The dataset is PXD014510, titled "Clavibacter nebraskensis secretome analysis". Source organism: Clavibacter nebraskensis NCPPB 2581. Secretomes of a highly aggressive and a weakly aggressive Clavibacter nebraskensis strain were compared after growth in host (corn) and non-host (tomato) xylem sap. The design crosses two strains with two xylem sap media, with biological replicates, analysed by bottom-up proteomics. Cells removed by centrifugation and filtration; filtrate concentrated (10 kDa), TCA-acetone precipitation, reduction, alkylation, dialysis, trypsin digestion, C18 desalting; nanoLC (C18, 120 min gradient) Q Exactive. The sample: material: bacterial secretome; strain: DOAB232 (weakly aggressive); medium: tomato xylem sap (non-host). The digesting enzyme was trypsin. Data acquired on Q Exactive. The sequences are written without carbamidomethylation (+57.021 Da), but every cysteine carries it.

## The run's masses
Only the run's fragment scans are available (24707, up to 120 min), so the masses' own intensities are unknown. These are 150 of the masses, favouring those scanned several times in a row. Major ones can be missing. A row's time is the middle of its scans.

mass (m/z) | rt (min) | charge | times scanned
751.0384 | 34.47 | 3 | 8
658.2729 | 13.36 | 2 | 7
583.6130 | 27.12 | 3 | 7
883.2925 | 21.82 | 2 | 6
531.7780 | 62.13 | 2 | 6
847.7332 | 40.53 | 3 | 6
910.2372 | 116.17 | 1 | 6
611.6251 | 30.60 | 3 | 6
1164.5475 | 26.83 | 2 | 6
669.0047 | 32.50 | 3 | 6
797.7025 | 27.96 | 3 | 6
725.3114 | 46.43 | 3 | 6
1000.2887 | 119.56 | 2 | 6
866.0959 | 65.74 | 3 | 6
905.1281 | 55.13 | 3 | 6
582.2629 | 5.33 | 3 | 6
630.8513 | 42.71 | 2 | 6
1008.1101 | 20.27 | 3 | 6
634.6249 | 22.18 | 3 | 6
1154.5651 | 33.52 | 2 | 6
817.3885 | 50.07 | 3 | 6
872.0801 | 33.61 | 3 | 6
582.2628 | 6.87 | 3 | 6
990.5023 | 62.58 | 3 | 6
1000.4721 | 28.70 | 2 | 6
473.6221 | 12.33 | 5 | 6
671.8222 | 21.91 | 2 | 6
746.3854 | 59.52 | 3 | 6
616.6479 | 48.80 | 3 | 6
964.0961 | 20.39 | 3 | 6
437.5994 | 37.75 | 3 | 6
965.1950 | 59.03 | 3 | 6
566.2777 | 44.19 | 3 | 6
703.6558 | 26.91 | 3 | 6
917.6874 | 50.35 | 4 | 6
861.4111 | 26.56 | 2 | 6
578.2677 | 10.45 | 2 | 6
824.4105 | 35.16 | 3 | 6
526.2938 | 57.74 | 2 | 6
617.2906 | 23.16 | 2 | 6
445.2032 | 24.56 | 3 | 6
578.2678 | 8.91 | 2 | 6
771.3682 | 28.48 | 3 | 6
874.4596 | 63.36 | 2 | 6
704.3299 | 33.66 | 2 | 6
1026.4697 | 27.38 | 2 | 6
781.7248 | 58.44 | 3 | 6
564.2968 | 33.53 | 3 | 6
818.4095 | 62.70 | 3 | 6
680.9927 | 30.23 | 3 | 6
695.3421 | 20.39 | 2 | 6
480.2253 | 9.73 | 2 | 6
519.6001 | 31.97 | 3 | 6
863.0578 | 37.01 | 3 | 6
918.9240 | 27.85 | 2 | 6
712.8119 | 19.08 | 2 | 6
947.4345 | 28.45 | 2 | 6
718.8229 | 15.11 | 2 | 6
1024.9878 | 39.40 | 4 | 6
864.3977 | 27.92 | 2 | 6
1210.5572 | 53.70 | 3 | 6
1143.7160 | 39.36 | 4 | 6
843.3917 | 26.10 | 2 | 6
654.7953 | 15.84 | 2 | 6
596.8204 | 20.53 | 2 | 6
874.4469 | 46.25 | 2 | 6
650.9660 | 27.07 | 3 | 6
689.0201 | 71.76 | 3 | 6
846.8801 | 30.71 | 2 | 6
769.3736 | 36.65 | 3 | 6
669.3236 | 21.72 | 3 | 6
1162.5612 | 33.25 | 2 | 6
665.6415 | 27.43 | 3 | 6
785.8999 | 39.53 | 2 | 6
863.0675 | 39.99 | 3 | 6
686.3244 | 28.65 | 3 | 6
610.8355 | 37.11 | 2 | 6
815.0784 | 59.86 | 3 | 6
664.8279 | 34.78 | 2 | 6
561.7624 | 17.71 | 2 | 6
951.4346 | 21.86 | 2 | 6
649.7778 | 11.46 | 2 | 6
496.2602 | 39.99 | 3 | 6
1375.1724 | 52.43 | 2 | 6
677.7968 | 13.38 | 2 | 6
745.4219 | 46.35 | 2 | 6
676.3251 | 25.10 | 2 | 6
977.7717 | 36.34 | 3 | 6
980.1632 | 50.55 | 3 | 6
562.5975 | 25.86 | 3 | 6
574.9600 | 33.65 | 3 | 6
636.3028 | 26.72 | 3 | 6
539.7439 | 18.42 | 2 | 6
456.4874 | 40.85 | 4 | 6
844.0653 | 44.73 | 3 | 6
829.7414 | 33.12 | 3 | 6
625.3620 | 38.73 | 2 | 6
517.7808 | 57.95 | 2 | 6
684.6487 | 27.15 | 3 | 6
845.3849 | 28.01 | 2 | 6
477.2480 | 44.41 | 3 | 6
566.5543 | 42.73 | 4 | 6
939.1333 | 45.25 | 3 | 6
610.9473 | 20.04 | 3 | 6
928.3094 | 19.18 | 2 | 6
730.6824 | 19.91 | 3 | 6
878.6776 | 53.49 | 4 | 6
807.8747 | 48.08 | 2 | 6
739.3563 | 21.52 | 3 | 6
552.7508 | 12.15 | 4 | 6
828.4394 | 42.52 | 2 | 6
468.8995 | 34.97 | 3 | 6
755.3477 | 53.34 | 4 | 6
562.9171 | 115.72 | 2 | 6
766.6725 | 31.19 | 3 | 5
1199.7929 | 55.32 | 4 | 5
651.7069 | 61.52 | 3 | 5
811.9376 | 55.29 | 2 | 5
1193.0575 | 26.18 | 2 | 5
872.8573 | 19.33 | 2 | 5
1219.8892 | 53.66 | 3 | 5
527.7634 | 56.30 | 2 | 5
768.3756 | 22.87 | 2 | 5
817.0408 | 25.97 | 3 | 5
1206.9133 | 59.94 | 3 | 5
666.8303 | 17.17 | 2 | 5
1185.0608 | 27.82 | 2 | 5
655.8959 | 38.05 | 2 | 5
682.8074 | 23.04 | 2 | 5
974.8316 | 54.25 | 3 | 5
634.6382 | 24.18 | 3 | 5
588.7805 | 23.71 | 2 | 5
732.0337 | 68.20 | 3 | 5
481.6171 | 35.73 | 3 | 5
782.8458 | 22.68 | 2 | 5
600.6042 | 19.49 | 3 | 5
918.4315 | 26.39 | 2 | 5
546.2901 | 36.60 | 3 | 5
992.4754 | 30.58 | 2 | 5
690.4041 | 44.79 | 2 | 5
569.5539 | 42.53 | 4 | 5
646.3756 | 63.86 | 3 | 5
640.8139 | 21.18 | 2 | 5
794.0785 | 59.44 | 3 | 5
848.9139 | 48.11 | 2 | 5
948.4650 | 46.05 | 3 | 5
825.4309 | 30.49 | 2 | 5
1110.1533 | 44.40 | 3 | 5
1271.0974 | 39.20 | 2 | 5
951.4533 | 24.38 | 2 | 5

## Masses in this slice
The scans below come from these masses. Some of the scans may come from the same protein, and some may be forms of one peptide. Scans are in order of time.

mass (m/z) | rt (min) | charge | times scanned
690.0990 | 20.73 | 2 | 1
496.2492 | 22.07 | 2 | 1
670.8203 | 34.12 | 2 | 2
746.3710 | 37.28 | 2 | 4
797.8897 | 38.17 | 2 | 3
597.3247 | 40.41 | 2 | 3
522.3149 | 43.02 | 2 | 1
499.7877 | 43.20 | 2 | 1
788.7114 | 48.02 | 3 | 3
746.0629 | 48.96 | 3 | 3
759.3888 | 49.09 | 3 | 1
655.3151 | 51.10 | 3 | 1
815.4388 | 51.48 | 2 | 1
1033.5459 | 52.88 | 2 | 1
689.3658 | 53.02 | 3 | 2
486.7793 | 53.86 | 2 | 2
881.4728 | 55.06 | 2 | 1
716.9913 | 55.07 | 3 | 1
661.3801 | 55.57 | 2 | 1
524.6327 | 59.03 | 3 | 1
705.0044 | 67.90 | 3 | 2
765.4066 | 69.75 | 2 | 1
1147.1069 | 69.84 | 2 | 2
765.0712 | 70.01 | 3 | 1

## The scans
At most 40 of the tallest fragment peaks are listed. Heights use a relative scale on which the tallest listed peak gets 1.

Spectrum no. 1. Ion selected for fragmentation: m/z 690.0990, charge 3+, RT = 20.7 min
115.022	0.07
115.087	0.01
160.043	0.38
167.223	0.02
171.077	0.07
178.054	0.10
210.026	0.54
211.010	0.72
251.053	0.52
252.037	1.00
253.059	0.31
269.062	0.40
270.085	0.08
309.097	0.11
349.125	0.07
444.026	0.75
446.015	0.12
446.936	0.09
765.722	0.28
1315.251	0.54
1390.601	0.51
Peak labels: none made
What it could be: none found

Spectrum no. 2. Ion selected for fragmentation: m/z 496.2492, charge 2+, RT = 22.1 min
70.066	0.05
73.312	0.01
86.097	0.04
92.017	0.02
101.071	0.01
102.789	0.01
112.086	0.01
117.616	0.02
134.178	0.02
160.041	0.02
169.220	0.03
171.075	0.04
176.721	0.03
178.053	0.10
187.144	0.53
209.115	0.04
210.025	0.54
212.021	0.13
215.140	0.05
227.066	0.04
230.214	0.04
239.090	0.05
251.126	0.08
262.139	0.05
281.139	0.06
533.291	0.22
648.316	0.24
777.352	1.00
Peak labels: 86.097 is immonium L/I, 187.144 is a2, 215.140 is b2, 262.139 is y2, 533.291 is y5, 648.316 is y6, 777.352 is y7
What it could be: {"TLEDTGIDK": 0.95}

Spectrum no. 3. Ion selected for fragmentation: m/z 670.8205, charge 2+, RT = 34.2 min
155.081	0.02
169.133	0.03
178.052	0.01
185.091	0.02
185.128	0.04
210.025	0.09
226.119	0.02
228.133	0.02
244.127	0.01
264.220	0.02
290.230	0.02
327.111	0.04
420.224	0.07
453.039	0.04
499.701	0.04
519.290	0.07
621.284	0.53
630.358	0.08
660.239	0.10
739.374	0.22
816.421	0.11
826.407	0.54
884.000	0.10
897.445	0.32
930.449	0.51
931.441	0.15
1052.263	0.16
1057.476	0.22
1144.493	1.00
Peak labels: 169.133 is a2, 185.091 is internal PS, 420.224 is y3, 519.290 is y4, 621.284 is y11++, 739.374 is y6, 826.407 is y7, 897.445 is y8, 1057.476 is y9, 1144.493 is y10
What it could be: {"VPSCASGYVCLK": 0.99}

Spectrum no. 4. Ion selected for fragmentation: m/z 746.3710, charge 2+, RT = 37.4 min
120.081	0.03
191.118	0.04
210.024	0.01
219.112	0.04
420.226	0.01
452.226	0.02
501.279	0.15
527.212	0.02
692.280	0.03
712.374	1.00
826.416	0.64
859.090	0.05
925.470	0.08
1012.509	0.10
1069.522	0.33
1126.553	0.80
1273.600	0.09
Peak labels: 120.081 is immonium F, 191.118 is a2, 219.112 is b2, 501.279 is y5, 712.374 is y7, 826.416 is y8, 925.470 is y9, 1012.509 is y10, 1069.522 is y11, 1126.553 is y12
What it could be: {"AFFGGSVNPNPGATR": 0.99}

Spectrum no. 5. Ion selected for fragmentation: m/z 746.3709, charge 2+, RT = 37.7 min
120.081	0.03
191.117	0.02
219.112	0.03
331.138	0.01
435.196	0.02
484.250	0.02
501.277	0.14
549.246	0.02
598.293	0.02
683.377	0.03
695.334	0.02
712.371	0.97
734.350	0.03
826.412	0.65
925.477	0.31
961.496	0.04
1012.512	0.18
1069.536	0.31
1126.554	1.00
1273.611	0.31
The same precursor as scan 4 and at about the same time. The peaks in common include scan 4's b2, y5, y7, y8, y9, y10, y11 and y12.
Peak labels: 120.081 is immonium F, 191.117 is a2, 219.112 is b2, 484.250 is y5-NH3, 501.277 is y5, 549.246 is b6-H2O, 598.293 is y6-NH3, 695.334 is y7-NH3, 712.371 is y7, 826.412 is y8, 925.477 is y9, 1012.512 is y10, 1069.536 is y11, 1126.554 is y12, 1273.611 is y13
What it could be: {"AFFGGSVNPNPGATR": 0.99}

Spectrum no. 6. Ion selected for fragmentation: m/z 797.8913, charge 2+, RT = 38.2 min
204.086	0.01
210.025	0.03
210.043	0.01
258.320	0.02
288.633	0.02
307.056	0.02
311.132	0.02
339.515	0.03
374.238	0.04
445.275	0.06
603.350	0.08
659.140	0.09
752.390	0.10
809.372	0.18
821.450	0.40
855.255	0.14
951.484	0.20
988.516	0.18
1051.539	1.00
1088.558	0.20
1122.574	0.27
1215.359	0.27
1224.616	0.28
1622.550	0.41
Peak labels: 374.238 is y4, 445.275 is y5, 603.350 is y7, 821.450 is y9, 1051.539 is y11, 1122.574 is y12
What it could be: {"GAGDATATEFASAAGVAK": 0.90}

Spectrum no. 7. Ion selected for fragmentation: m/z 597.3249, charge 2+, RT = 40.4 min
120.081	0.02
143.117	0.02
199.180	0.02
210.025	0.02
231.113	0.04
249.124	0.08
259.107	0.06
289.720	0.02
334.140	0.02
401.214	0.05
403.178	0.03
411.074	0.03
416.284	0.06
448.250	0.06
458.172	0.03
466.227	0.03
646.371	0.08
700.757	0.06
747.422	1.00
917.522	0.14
Peak labels: 120.081 is immonium F, 249.124 is a2, 259.107 is b2-H2O, 334.140 is b3, 403.178 is internal TTEA, 416.284 is y4, 646.371 is y6, 747.422 is y7, 917.522 is y9
What it could be: {"EFGITTEAVVK": 0.99}

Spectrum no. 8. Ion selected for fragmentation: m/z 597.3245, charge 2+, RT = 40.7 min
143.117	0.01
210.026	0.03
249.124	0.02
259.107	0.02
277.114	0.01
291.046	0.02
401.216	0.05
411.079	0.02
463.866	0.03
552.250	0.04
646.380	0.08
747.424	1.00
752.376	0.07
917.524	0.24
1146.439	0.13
The same precursor as scan 7 and at about the same time. The peaks in common include scan 7's y6, y7 and y9.
Peak labels: 249.124 is a2, 259.107 is b2-H2O, 277.114 is b2, 646.380 is y6, 747.424 is y7, 917.524 is y9
What it could be: {"EFGITTEAVVK": 0.90}

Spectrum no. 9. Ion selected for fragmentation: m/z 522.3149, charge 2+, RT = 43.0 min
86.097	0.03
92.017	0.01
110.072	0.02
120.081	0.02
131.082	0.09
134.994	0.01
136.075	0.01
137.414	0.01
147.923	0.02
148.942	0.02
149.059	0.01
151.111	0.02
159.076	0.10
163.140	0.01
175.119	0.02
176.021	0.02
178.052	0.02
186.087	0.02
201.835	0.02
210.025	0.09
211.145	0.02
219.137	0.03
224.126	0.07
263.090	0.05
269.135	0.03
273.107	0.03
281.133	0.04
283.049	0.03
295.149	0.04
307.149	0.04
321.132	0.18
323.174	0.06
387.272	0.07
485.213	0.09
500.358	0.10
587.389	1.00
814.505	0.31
Peak labels: 86.097 is immonium L/I, 131.082 is a2, 159.076 is b2, 175.119 is y1, 186.087 is internal AN, 387.272 is y3, 500.358 is y4, 587.389 is y5
What it could be: {"SAANLSLLVR": 0.99}

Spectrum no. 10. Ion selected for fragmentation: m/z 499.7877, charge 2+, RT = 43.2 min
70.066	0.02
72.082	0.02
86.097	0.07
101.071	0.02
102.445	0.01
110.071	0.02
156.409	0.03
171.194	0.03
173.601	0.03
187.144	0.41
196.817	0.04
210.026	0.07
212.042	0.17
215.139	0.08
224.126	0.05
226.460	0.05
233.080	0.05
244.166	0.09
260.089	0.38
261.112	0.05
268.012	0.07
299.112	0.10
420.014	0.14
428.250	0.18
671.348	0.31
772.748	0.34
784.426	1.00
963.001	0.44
Peak labels: 70.066 is immonium P, 86.097 is immonium L/I, 187.144 is a2, 215.139 is b2, 244.166 is y2, 428.250 is y4, 671.348 is y6, 784.426 is y7
What it could be: {"TIIGWPSPK": 0.98}

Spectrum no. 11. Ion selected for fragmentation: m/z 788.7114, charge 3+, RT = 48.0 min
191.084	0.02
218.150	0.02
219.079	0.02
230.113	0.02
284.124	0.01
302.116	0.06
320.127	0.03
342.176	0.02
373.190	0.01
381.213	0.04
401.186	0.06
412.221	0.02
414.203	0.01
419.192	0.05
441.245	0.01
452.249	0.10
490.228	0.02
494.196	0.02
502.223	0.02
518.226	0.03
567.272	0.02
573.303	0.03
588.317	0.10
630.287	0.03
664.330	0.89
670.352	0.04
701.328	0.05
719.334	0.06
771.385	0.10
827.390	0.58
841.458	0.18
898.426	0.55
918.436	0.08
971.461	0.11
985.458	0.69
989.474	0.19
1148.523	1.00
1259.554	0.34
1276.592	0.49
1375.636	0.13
Peak labels: 191.084 is a2, 218.150 is y2, 219.079 is b2, 230.113 is internal TQ, 284.124 is internal PDA, 302.116 is b3-H2O, 320.127 is b3, 342.176 is internal AAQA, 381.213 is y3, 401.186 is b4-H2O, 414.203 is y7++, 419.192 is b4, 452.249 is y4, 518.226 is internal PDAYA, 567.272 is y5, 630.287 is b6-H2O, 664.330 is y6, 701.328 is b7-H2O, 719.334 is b7, 827.390 is y7, 898.426 is y8, 918.436 is b9, 971.461 is b10-H2O, 985.458 is y9, 989.474 is b10, 1148.523 is y10, 1259.554 is y11-NH3, 1276.592 is y11, 1375.636 is y12
What it could be: {"SMTVTQAAQAVQYSAYPDAYAK": 0.99}

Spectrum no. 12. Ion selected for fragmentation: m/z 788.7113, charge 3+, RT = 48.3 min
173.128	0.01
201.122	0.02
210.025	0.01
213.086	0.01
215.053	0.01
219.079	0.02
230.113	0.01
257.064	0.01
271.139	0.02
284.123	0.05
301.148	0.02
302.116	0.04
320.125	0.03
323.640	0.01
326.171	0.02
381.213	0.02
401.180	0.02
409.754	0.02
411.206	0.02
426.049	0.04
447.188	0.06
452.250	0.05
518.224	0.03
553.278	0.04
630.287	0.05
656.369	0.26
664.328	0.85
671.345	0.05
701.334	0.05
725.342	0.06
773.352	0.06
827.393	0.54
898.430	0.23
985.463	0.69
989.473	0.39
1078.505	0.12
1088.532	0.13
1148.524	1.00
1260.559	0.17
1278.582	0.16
Same precursor as scan 11 and at about the same time. Recurring here: scan 11's b10, y3, y4, y6, y7, y8, y9 and y10.
Peak labels: 201.122 is y2-NH3, 213.086 is internal PD, 219.079 is b2, 230.113 is internal TQ, 271.139 is internal QAA, 284.123 is internal PDA, 301.148 is internal TQA, 302.116 is b3-H2O, 320.125 is b3, 381.213 is y3, 447.188 is internal AYPD, 452.250 is y4, 518.224 is internal PDAYA, 630.287 is b6-H2O, 664.328 is y6, 701.334 is b7-H2O, 773.352 is b8-NH3, 827.393 is y7, 898.430 is y8, 985.463 is y9, 989.473 is b10, 1088.532 is b11, 1148.524 is y10
What it could be: {"SMTVTQAAQAVQYSAYPDAYAK": 0.99}

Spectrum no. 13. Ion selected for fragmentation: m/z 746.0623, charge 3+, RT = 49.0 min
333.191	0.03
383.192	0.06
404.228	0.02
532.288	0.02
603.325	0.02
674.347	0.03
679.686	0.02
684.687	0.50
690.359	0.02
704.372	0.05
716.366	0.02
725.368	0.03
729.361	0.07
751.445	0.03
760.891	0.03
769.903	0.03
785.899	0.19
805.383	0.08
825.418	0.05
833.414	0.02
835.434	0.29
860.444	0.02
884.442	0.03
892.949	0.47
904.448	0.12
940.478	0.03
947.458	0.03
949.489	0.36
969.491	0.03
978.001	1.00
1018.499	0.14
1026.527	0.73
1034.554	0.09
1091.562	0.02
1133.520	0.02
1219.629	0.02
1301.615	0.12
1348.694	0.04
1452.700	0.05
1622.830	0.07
Peak labels: 333.191 is y2, 383.192 is internal PGLD, 404.228 is y3, 532.288 is y4, 603.325 is y5, 684.687 is y19+++, 704.372 is y6, 729.361 is y13++, 785.899 is y14++, 833.414 is y7, 835.434 is y15++, 884.442 is y16-NH3++, 892.949 is y16++, 940.478 is y17-H2O++, 947.458 is y8, 949.489 is y17++, 969.491 is y18-NH3++, 978.001 is y18++, 1018.499 is y9, 1026.527 is y19++, 1133.520 is y10, 1301.615 is y12
What it could be: {"AIPGLDVIRPADANETAQAWK": 0.99}

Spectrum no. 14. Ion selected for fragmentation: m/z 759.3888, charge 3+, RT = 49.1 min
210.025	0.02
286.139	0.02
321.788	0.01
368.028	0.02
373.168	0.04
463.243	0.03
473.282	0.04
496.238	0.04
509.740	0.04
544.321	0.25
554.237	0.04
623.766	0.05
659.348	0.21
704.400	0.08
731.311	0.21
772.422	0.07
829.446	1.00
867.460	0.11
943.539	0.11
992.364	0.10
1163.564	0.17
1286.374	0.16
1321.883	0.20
Peak labels: 286.139 is b3, 373.168 is b4, 473.282 is y5, 544.321 is y6, 659.348 is y7, 772.422 is y8, 829.446 is y9
What it could be: {"ADVSPYGSGALAGSTLGLDAGAVAR": 0.90}

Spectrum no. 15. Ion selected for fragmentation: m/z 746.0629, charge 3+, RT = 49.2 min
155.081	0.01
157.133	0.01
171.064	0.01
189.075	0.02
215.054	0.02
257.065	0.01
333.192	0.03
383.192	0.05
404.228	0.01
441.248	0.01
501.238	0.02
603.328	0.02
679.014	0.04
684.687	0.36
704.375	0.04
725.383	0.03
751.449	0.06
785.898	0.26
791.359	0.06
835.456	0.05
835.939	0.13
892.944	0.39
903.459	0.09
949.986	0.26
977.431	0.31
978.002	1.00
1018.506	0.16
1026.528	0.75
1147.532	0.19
Same precursor as scan 13 and at about the same time. The peaks in common include scan 13's y5, y6, y9, y14++, y16++, y18++, y19++ and y19+++.
Peak labels: 155.081 is internal PG, 157.133 is a2, 333.192 is y2, 383.192 is internal PGLD, 404.228 is y3, 501.238 is y9-NH3++, 603.328 is y5, 684.687 is y19+++, 704.375 is y6, 785.898 is y14++, 892.944 is y16++, 978.002 is y18++, 1018.506 is y9, 1026.528 is y19++
What it could be: {"AIPGLDVIRPADANETAQAWK": 0.90}

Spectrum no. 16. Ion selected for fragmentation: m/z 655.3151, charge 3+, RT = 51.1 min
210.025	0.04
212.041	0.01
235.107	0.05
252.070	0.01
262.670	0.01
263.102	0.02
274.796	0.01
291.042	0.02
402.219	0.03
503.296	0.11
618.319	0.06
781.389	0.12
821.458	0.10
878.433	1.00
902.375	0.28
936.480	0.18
Peak labels: 235.107 is internal FD-CO, 263.102 is internal FD, 503.296 is y5, 618.319 is y6, 781.389 is y7, 878.433 is y8, 902.375 is b7
What it could be: {"STHFDWQLAPYDIAGSR": 0.90}

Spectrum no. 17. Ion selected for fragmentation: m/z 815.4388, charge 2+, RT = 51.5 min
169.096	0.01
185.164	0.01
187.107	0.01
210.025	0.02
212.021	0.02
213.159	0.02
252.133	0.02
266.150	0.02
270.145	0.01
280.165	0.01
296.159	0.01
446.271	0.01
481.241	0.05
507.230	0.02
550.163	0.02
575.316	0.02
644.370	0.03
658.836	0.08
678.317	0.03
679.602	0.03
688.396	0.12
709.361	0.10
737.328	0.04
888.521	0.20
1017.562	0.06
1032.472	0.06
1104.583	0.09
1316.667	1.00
Peak labels: 185.164 is a2, 213.159 is b2, 446.271 is y4, 575.316 is y5, 658.836 is y12++, 688.396 is y6, 709.361 is y13++, 888.521 is y8, 1017.562 is y9, 1104.583 is y10, 1316.667 is y12
What it could be: {"LVTPDSESILEGITR": 0.99}

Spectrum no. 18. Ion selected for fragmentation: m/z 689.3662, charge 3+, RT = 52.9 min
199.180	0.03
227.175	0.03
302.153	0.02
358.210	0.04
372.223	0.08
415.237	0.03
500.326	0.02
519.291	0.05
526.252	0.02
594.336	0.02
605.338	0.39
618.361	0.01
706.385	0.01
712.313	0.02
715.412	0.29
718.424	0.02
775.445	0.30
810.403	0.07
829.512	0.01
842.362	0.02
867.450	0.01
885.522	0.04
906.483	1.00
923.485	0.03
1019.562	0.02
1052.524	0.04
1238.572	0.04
Peak labels: 358.210 is y7++, 372.223 is y4, 415.237 is internal VFPA, 519.291 is y5, 526.252 is internal PEGLE, 618.361 is y6, 715.412 is y7, 810.403 is b9, 885.522 is y9, 923.485 is b10, 1052.524 is b11
What it could be: {"VLAGDAPEGLEEGLPVFPAGK": 0.90}

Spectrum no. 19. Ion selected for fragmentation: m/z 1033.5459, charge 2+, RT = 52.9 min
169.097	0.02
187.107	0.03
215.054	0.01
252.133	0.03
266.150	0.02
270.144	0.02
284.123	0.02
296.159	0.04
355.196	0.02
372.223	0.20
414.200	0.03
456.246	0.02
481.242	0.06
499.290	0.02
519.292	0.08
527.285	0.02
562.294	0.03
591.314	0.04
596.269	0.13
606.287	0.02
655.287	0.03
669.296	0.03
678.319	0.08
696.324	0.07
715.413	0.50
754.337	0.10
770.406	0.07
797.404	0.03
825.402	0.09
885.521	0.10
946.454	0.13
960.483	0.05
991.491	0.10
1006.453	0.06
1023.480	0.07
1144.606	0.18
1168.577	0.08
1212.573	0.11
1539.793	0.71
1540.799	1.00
The same neutral mass as scan 18, in a different charge state and at about the same time. Recurring here: that scan's y4, y5, y7 and y9.
Peak labels: 187.107 is y2-NH3, 284.123 is internal DAP, 355.196 is y4-NH3, 372.223 is y4, 456.246 is b5, 499.290 is a6, 519.292 is y5, 527.285 is b6, 715.413 is y7, 770.406 is y15++, 797.404 is y16-NH3++, 885.521 is y9, 1539.793 is y15, 1540.799 is y15 isotope
What it could be: {"VLAGDAPEGLEEGLPVFPAGK": 0.90}

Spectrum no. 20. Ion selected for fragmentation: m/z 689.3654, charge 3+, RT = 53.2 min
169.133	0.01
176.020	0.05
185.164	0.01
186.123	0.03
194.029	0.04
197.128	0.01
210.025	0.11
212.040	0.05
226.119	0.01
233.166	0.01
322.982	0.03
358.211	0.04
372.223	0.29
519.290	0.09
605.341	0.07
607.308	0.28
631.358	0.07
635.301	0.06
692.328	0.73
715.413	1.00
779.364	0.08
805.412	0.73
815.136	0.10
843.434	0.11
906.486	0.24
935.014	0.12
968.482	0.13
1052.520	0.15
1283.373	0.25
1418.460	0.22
Same precursor as scan 18 and at about the same time. The peaks in common include scan 18's b11, y4, y5, y7 and y7++.
Peak labels: 185.164 is a2, 186.123 is y2-H2O, 226.119 is internal PAG, 358.211 is y7++, 372.223 is y4, 519.290 is y5, 715.413 is y7, 1052.520 is b11
What it could be: {"VLAGDAPEGLEEGLPVFPAGK": 0.60}

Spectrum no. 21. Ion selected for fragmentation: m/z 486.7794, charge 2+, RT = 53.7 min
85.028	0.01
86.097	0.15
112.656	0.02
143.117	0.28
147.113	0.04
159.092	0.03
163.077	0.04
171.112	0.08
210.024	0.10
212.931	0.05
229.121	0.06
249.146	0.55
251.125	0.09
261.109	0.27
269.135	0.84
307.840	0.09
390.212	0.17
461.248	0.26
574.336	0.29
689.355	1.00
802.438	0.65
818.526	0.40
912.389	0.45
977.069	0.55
Peak labels: 86.097 is immonium L/I, 143.117 is a2, 147.113 is y1, 159.092 is immonium W, 171.112 is b2, 390.212 is y3, 461.248 is y4, 574.336 is y5, 689.355 is y6, 802.438 is y7
What it could be: {"GLLDIAGWK": 0.99}

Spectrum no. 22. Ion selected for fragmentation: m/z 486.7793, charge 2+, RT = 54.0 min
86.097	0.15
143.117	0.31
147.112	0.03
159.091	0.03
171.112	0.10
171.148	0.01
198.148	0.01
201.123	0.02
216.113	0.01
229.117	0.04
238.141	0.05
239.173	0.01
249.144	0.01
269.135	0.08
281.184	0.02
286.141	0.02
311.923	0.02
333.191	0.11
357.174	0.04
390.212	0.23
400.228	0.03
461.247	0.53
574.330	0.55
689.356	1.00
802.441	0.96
The same precursor as scan 21 and at about the same time. Recurring here: scan 21's b2, y1, y3, y4, y5, y6 and y7.
Peak labels: 86.097 is immonium L/I, 143.117 is a2, 147.112 is y1, 159.091 is immonium W, 171.112 is b2, 201.123 is internal LD-CO, 229.117 is internal LD, 333.191 is y2, 357.174 is internal DIAG, 390.212 is y3, 461.247 is y4, 574.330 is y5, 689.356 is y6, 802.441 is y7
What it could be: {"GLLDIAGWK": 0.99}

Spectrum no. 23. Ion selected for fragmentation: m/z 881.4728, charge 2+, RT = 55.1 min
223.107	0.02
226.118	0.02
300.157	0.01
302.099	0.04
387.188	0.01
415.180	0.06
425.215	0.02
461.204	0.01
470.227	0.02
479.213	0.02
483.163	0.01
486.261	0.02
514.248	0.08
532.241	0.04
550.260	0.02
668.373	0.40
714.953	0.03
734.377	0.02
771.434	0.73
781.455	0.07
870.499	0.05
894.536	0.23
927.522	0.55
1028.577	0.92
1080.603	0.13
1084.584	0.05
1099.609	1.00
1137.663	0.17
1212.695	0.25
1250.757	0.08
Peak labels: 223.107 is a2, 300.157 is internal LDA, 461.204 is b4-H2O, 479.213 is b4, 532.241 is b5-H2O, 550.260 is b5, 734.377 is b7, 771.434 is y7, 870.499 is y8, 927.522 is y9, 1028.577 is y10, 1099.609 is y11, 1212.695 is y12
What it could be: {"SYLDALATGVPASELVR": 0.90}

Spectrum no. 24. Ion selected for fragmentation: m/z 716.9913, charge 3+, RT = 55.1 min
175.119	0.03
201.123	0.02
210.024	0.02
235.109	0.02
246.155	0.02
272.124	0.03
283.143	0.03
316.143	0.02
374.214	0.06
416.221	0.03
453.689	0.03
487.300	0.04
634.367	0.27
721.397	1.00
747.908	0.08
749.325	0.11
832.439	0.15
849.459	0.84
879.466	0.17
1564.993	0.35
Peak labels: 175.119 is y1, 235.109 is internal SF, 246.155 is y2, 283.143 is a2, 374.214 is y3, 487.300 is y4, 634.367 is y5, 721.397 is y6, 832.439 is y7-NH3, 849.459 is y7
What it could be: {"FYDGDAMSQGDIQSFLQAR": 0.90}

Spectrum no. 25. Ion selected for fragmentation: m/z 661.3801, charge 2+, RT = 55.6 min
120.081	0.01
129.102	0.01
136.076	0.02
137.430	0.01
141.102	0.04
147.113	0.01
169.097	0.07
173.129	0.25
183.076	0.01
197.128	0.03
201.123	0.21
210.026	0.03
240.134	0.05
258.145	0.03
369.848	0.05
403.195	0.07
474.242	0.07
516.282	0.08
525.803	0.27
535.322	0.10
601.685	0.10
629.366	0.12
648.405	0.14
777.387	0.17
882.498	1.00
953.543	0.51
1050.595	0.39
Peak labels: 120.081 is immonium F, 129.102 is y1-H2O, 136.076 is immonium Y, 141.102 is internal AP-CO, 147.113 is y1, 169.097 is internal AP, 173.129 is a2, 201.123 is b2, 240.134 is internal APA, 258.145 is y2-NH3, 403.195 is internal PAAY, 516.282 is internal PAAYL, 525.803 is y9++, 535.322 is y4, 629.366 is internal PAAYLL, 648.405 is y5, 882.498 is y7, 953.543 is y8, 1050.595 is y9
What it could be: {"SLAPAAYLLFQK": 0.99}

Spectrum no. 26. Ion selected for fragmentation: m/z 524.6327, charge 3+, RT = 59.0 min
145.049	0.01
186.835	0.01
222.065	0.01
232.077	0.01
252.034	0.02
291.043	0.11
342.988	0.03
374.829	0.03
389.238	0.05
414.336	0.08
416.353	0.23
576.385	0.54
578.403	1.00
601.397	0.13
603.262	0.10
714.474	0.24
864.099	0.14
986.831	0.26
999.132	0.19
Peak labels: 232.077 is b2, 389.238 is y3, 601.397 is y5, 603.262 is b6, 714.474 is y6
What it could be: {"ACGVSQAALLVLLEK": 0.90}

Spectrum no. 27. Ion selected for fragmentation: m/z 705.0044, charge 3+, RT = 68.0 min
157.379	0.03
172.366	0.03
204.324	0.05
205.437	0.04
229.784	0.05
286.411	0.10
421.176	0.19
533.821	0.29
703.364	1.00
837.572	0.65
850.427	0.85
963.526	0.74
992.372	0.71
Peak labels: 703.364 is y7, 850.427 is y8, 963.526 is y9
What it could be: {"TGEYVEDVQELFDAVEAAK": 0.60}

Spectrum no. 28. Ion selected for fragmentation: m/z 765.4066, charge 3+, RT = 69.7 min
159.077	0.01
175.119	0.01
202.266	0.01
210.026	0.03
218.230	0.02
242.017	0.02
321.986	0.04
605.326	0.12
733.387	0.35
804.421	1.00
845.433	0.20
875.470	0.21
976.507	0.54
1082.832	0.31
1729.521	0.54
Peak labels: 159.077 is b2, 175.119 is y1, 605.326 is y5, 733.387 is y6, 804.421 is y7, 976.507 is y9
What it could be: {"SAGVSDYGLVIALATAAQESTLR with an M+1 precursor": 0.90}

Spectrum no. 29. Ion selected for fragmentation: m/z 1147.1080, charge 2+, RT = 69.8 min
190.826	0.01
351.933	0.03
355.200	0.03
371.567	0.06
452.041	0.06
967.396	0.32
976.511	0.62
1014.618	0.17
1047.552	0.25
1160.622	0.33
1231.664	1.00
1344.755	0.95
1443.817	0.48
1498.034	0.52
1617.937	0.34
Peak labels: 976.511 is y9, 1047.552 is y10, 1160.622 is y11, 1231.664 is y12, 1344.755 is y13, 1443.817 is y14
What it could be: {"SAGVSDYGLVIALATAAQESTLR": 0.90}

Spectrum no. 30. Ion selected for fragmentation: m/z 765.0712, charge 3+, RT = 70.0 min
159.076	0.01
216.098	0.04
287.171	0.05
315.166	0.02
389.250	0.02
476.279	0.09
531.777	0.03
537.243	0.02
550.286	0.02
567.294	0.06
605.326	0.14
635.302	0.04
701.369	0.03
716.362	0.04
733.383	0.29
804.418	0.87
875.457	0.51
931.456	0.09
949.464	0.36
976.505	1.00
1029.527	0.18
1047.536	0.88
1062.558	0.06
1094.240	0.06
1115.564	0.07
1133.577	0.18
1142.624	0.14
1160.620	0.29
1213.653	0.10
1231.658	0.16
Same neutral mass as scan 29, at another charge and at about the same time. The peaks in common include scan 29's y9, y10, y11 and y12.
Peak labels: 159.076 is b2, 216.098 is b3, 287.171 is a4, 315.166 is b4, 389.250 is y3, 476.279 is y4, 605.326 is y5, 716.362 is y6-NH3, 733.383 is y6, 804.418 is y7, 875.457 is y8, 931.456 is b10-H2O, 949.464 is b10, 976.505 is y9, 1029.527 is y10-H2O, 1047.536 is y10, 1062.558 is b11, 1115.564 is b12-H2O, 1133.577 is b12, 1142.624 is y11-H2O, 1160.620 is y11, 1213.653 is y12-H2O, 1231.658 is y12
What it could be: {"SAGVSDYGLVIALATAAQESTLR": 0.99}

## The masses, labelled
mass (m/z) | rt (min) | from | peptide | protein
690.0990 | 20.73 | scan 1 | unknown | -
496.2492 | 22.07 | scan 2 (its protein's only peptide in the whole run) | TLEDTGIDK | rpsM (rests on one peptide)
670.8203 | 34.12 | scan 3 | VPSCASGYVCLK | wcqK
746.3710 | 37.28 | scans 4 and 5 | AFFGGSVNPNPGATR | Conserved secreted protein,peptidoglycan-binding (A0AAI8ZIZ0)
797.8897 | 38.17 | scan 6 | GAGDATATEFASAAGVAK | tktA
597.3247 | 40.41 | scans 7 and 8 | EFGITTEAVVK | tktA
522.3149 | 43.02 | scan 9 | SAANLSLLVR | wcqK
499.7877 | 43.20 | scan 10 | TIIGWPSPK | tktA
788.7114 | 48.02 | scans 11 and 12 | SMTVTQAAQAVQYSAYPDAYAK | Conserved secreted protein,peptidoglycan-binding (A0AAI8ZIZ0)
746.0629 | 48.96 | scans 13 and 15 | AIPGLDVIRPADANETAQAWK | tktA
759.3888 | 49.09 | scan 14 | ADVSPYGSGALAGSTLGLDAGAVAR | argH
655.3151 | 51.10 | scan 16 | STHFDWQLAPYDIAGSR | argH
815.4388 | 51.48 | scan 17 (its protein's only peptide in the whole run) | LVTPDSESILEGITR | ilvE (rests on one peptide)
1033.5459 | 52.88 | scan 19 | VLAGDAPEGLEEGLPVFPAGK | tktA
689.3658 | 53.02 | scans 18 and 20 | VLAGDAPEGLEEGLPVFPAGK | tktA
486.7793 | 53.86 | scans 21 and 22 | GLLDIAGWK | Conserved secreted protein,peptidoglycan-binding (A0AAI8ZIZ0)
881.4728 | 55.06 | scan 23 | SYLDALATGVPASELVR | wcqK
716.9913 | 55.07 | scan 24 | FYDGDAMSQGDIQSFLQAR | wcqK
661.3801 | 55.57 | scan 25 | SLAPAAYLLFQK | tktA
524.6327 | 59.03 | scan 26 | ACGVSQAALLVLLEK | wcqK
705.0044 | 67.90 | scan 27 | TGEYVEDVQELFDAVEAAK (uncertain) | tktA, if the peptide is right
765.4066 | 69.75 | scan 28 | SAGVSDYGLVIALATAAQESTLR with an M+1 precursor | Conserved secreted protein,peptidoglycan-binding (A0AAI8ZIZ0)
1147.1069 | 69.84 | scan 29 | SAGVSDYGLVIALATAAQESTLR | Conserved secreted protein,peptidoglycan-binding (A0AAI8ZIZ0)
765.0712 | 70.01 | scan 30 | SAGVSDYGLVIALATAAQESTLR | Conserved secreted protein,peptidoglycan-binding (A0AAI8ZIZ0)

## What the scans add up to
- Scans 3, 9, 23, 24 and 26: 5 peptides of Conserved secreted protein (wcqK, A0AAI8ZHB2). These scans cover residues 44-74, 109-123, 304-320 and 484-493 of its 596 residues.
- Scans 4, 5, 11, 12, 21, 22, 28, 29 and 30: 4 peptides of Conserved secreted protein,peptidoglycan-binding (CMN_01850, A0AAI8ZIZ0). These scans cover residues 305-327 and 363-408 of its 421 residues.
- Scans 6, 7, 8, 10, 13, 15, 18, 19 and 25: 6 peptides of Transketolase (tktA, A0AAI8ZIN5). These scans cover residues 38-49, 260-268, 345-365, 506-526, 551-568 and 677-687 of its 696 residues. Scans 20 and 27 may belong here too.
- Scans 14 and 16: 2 peptides of Argininosuccinate lyase (argH, A0AAI9EKW2). These scans cover residues 36-52 and 204-228 of its 493 residues.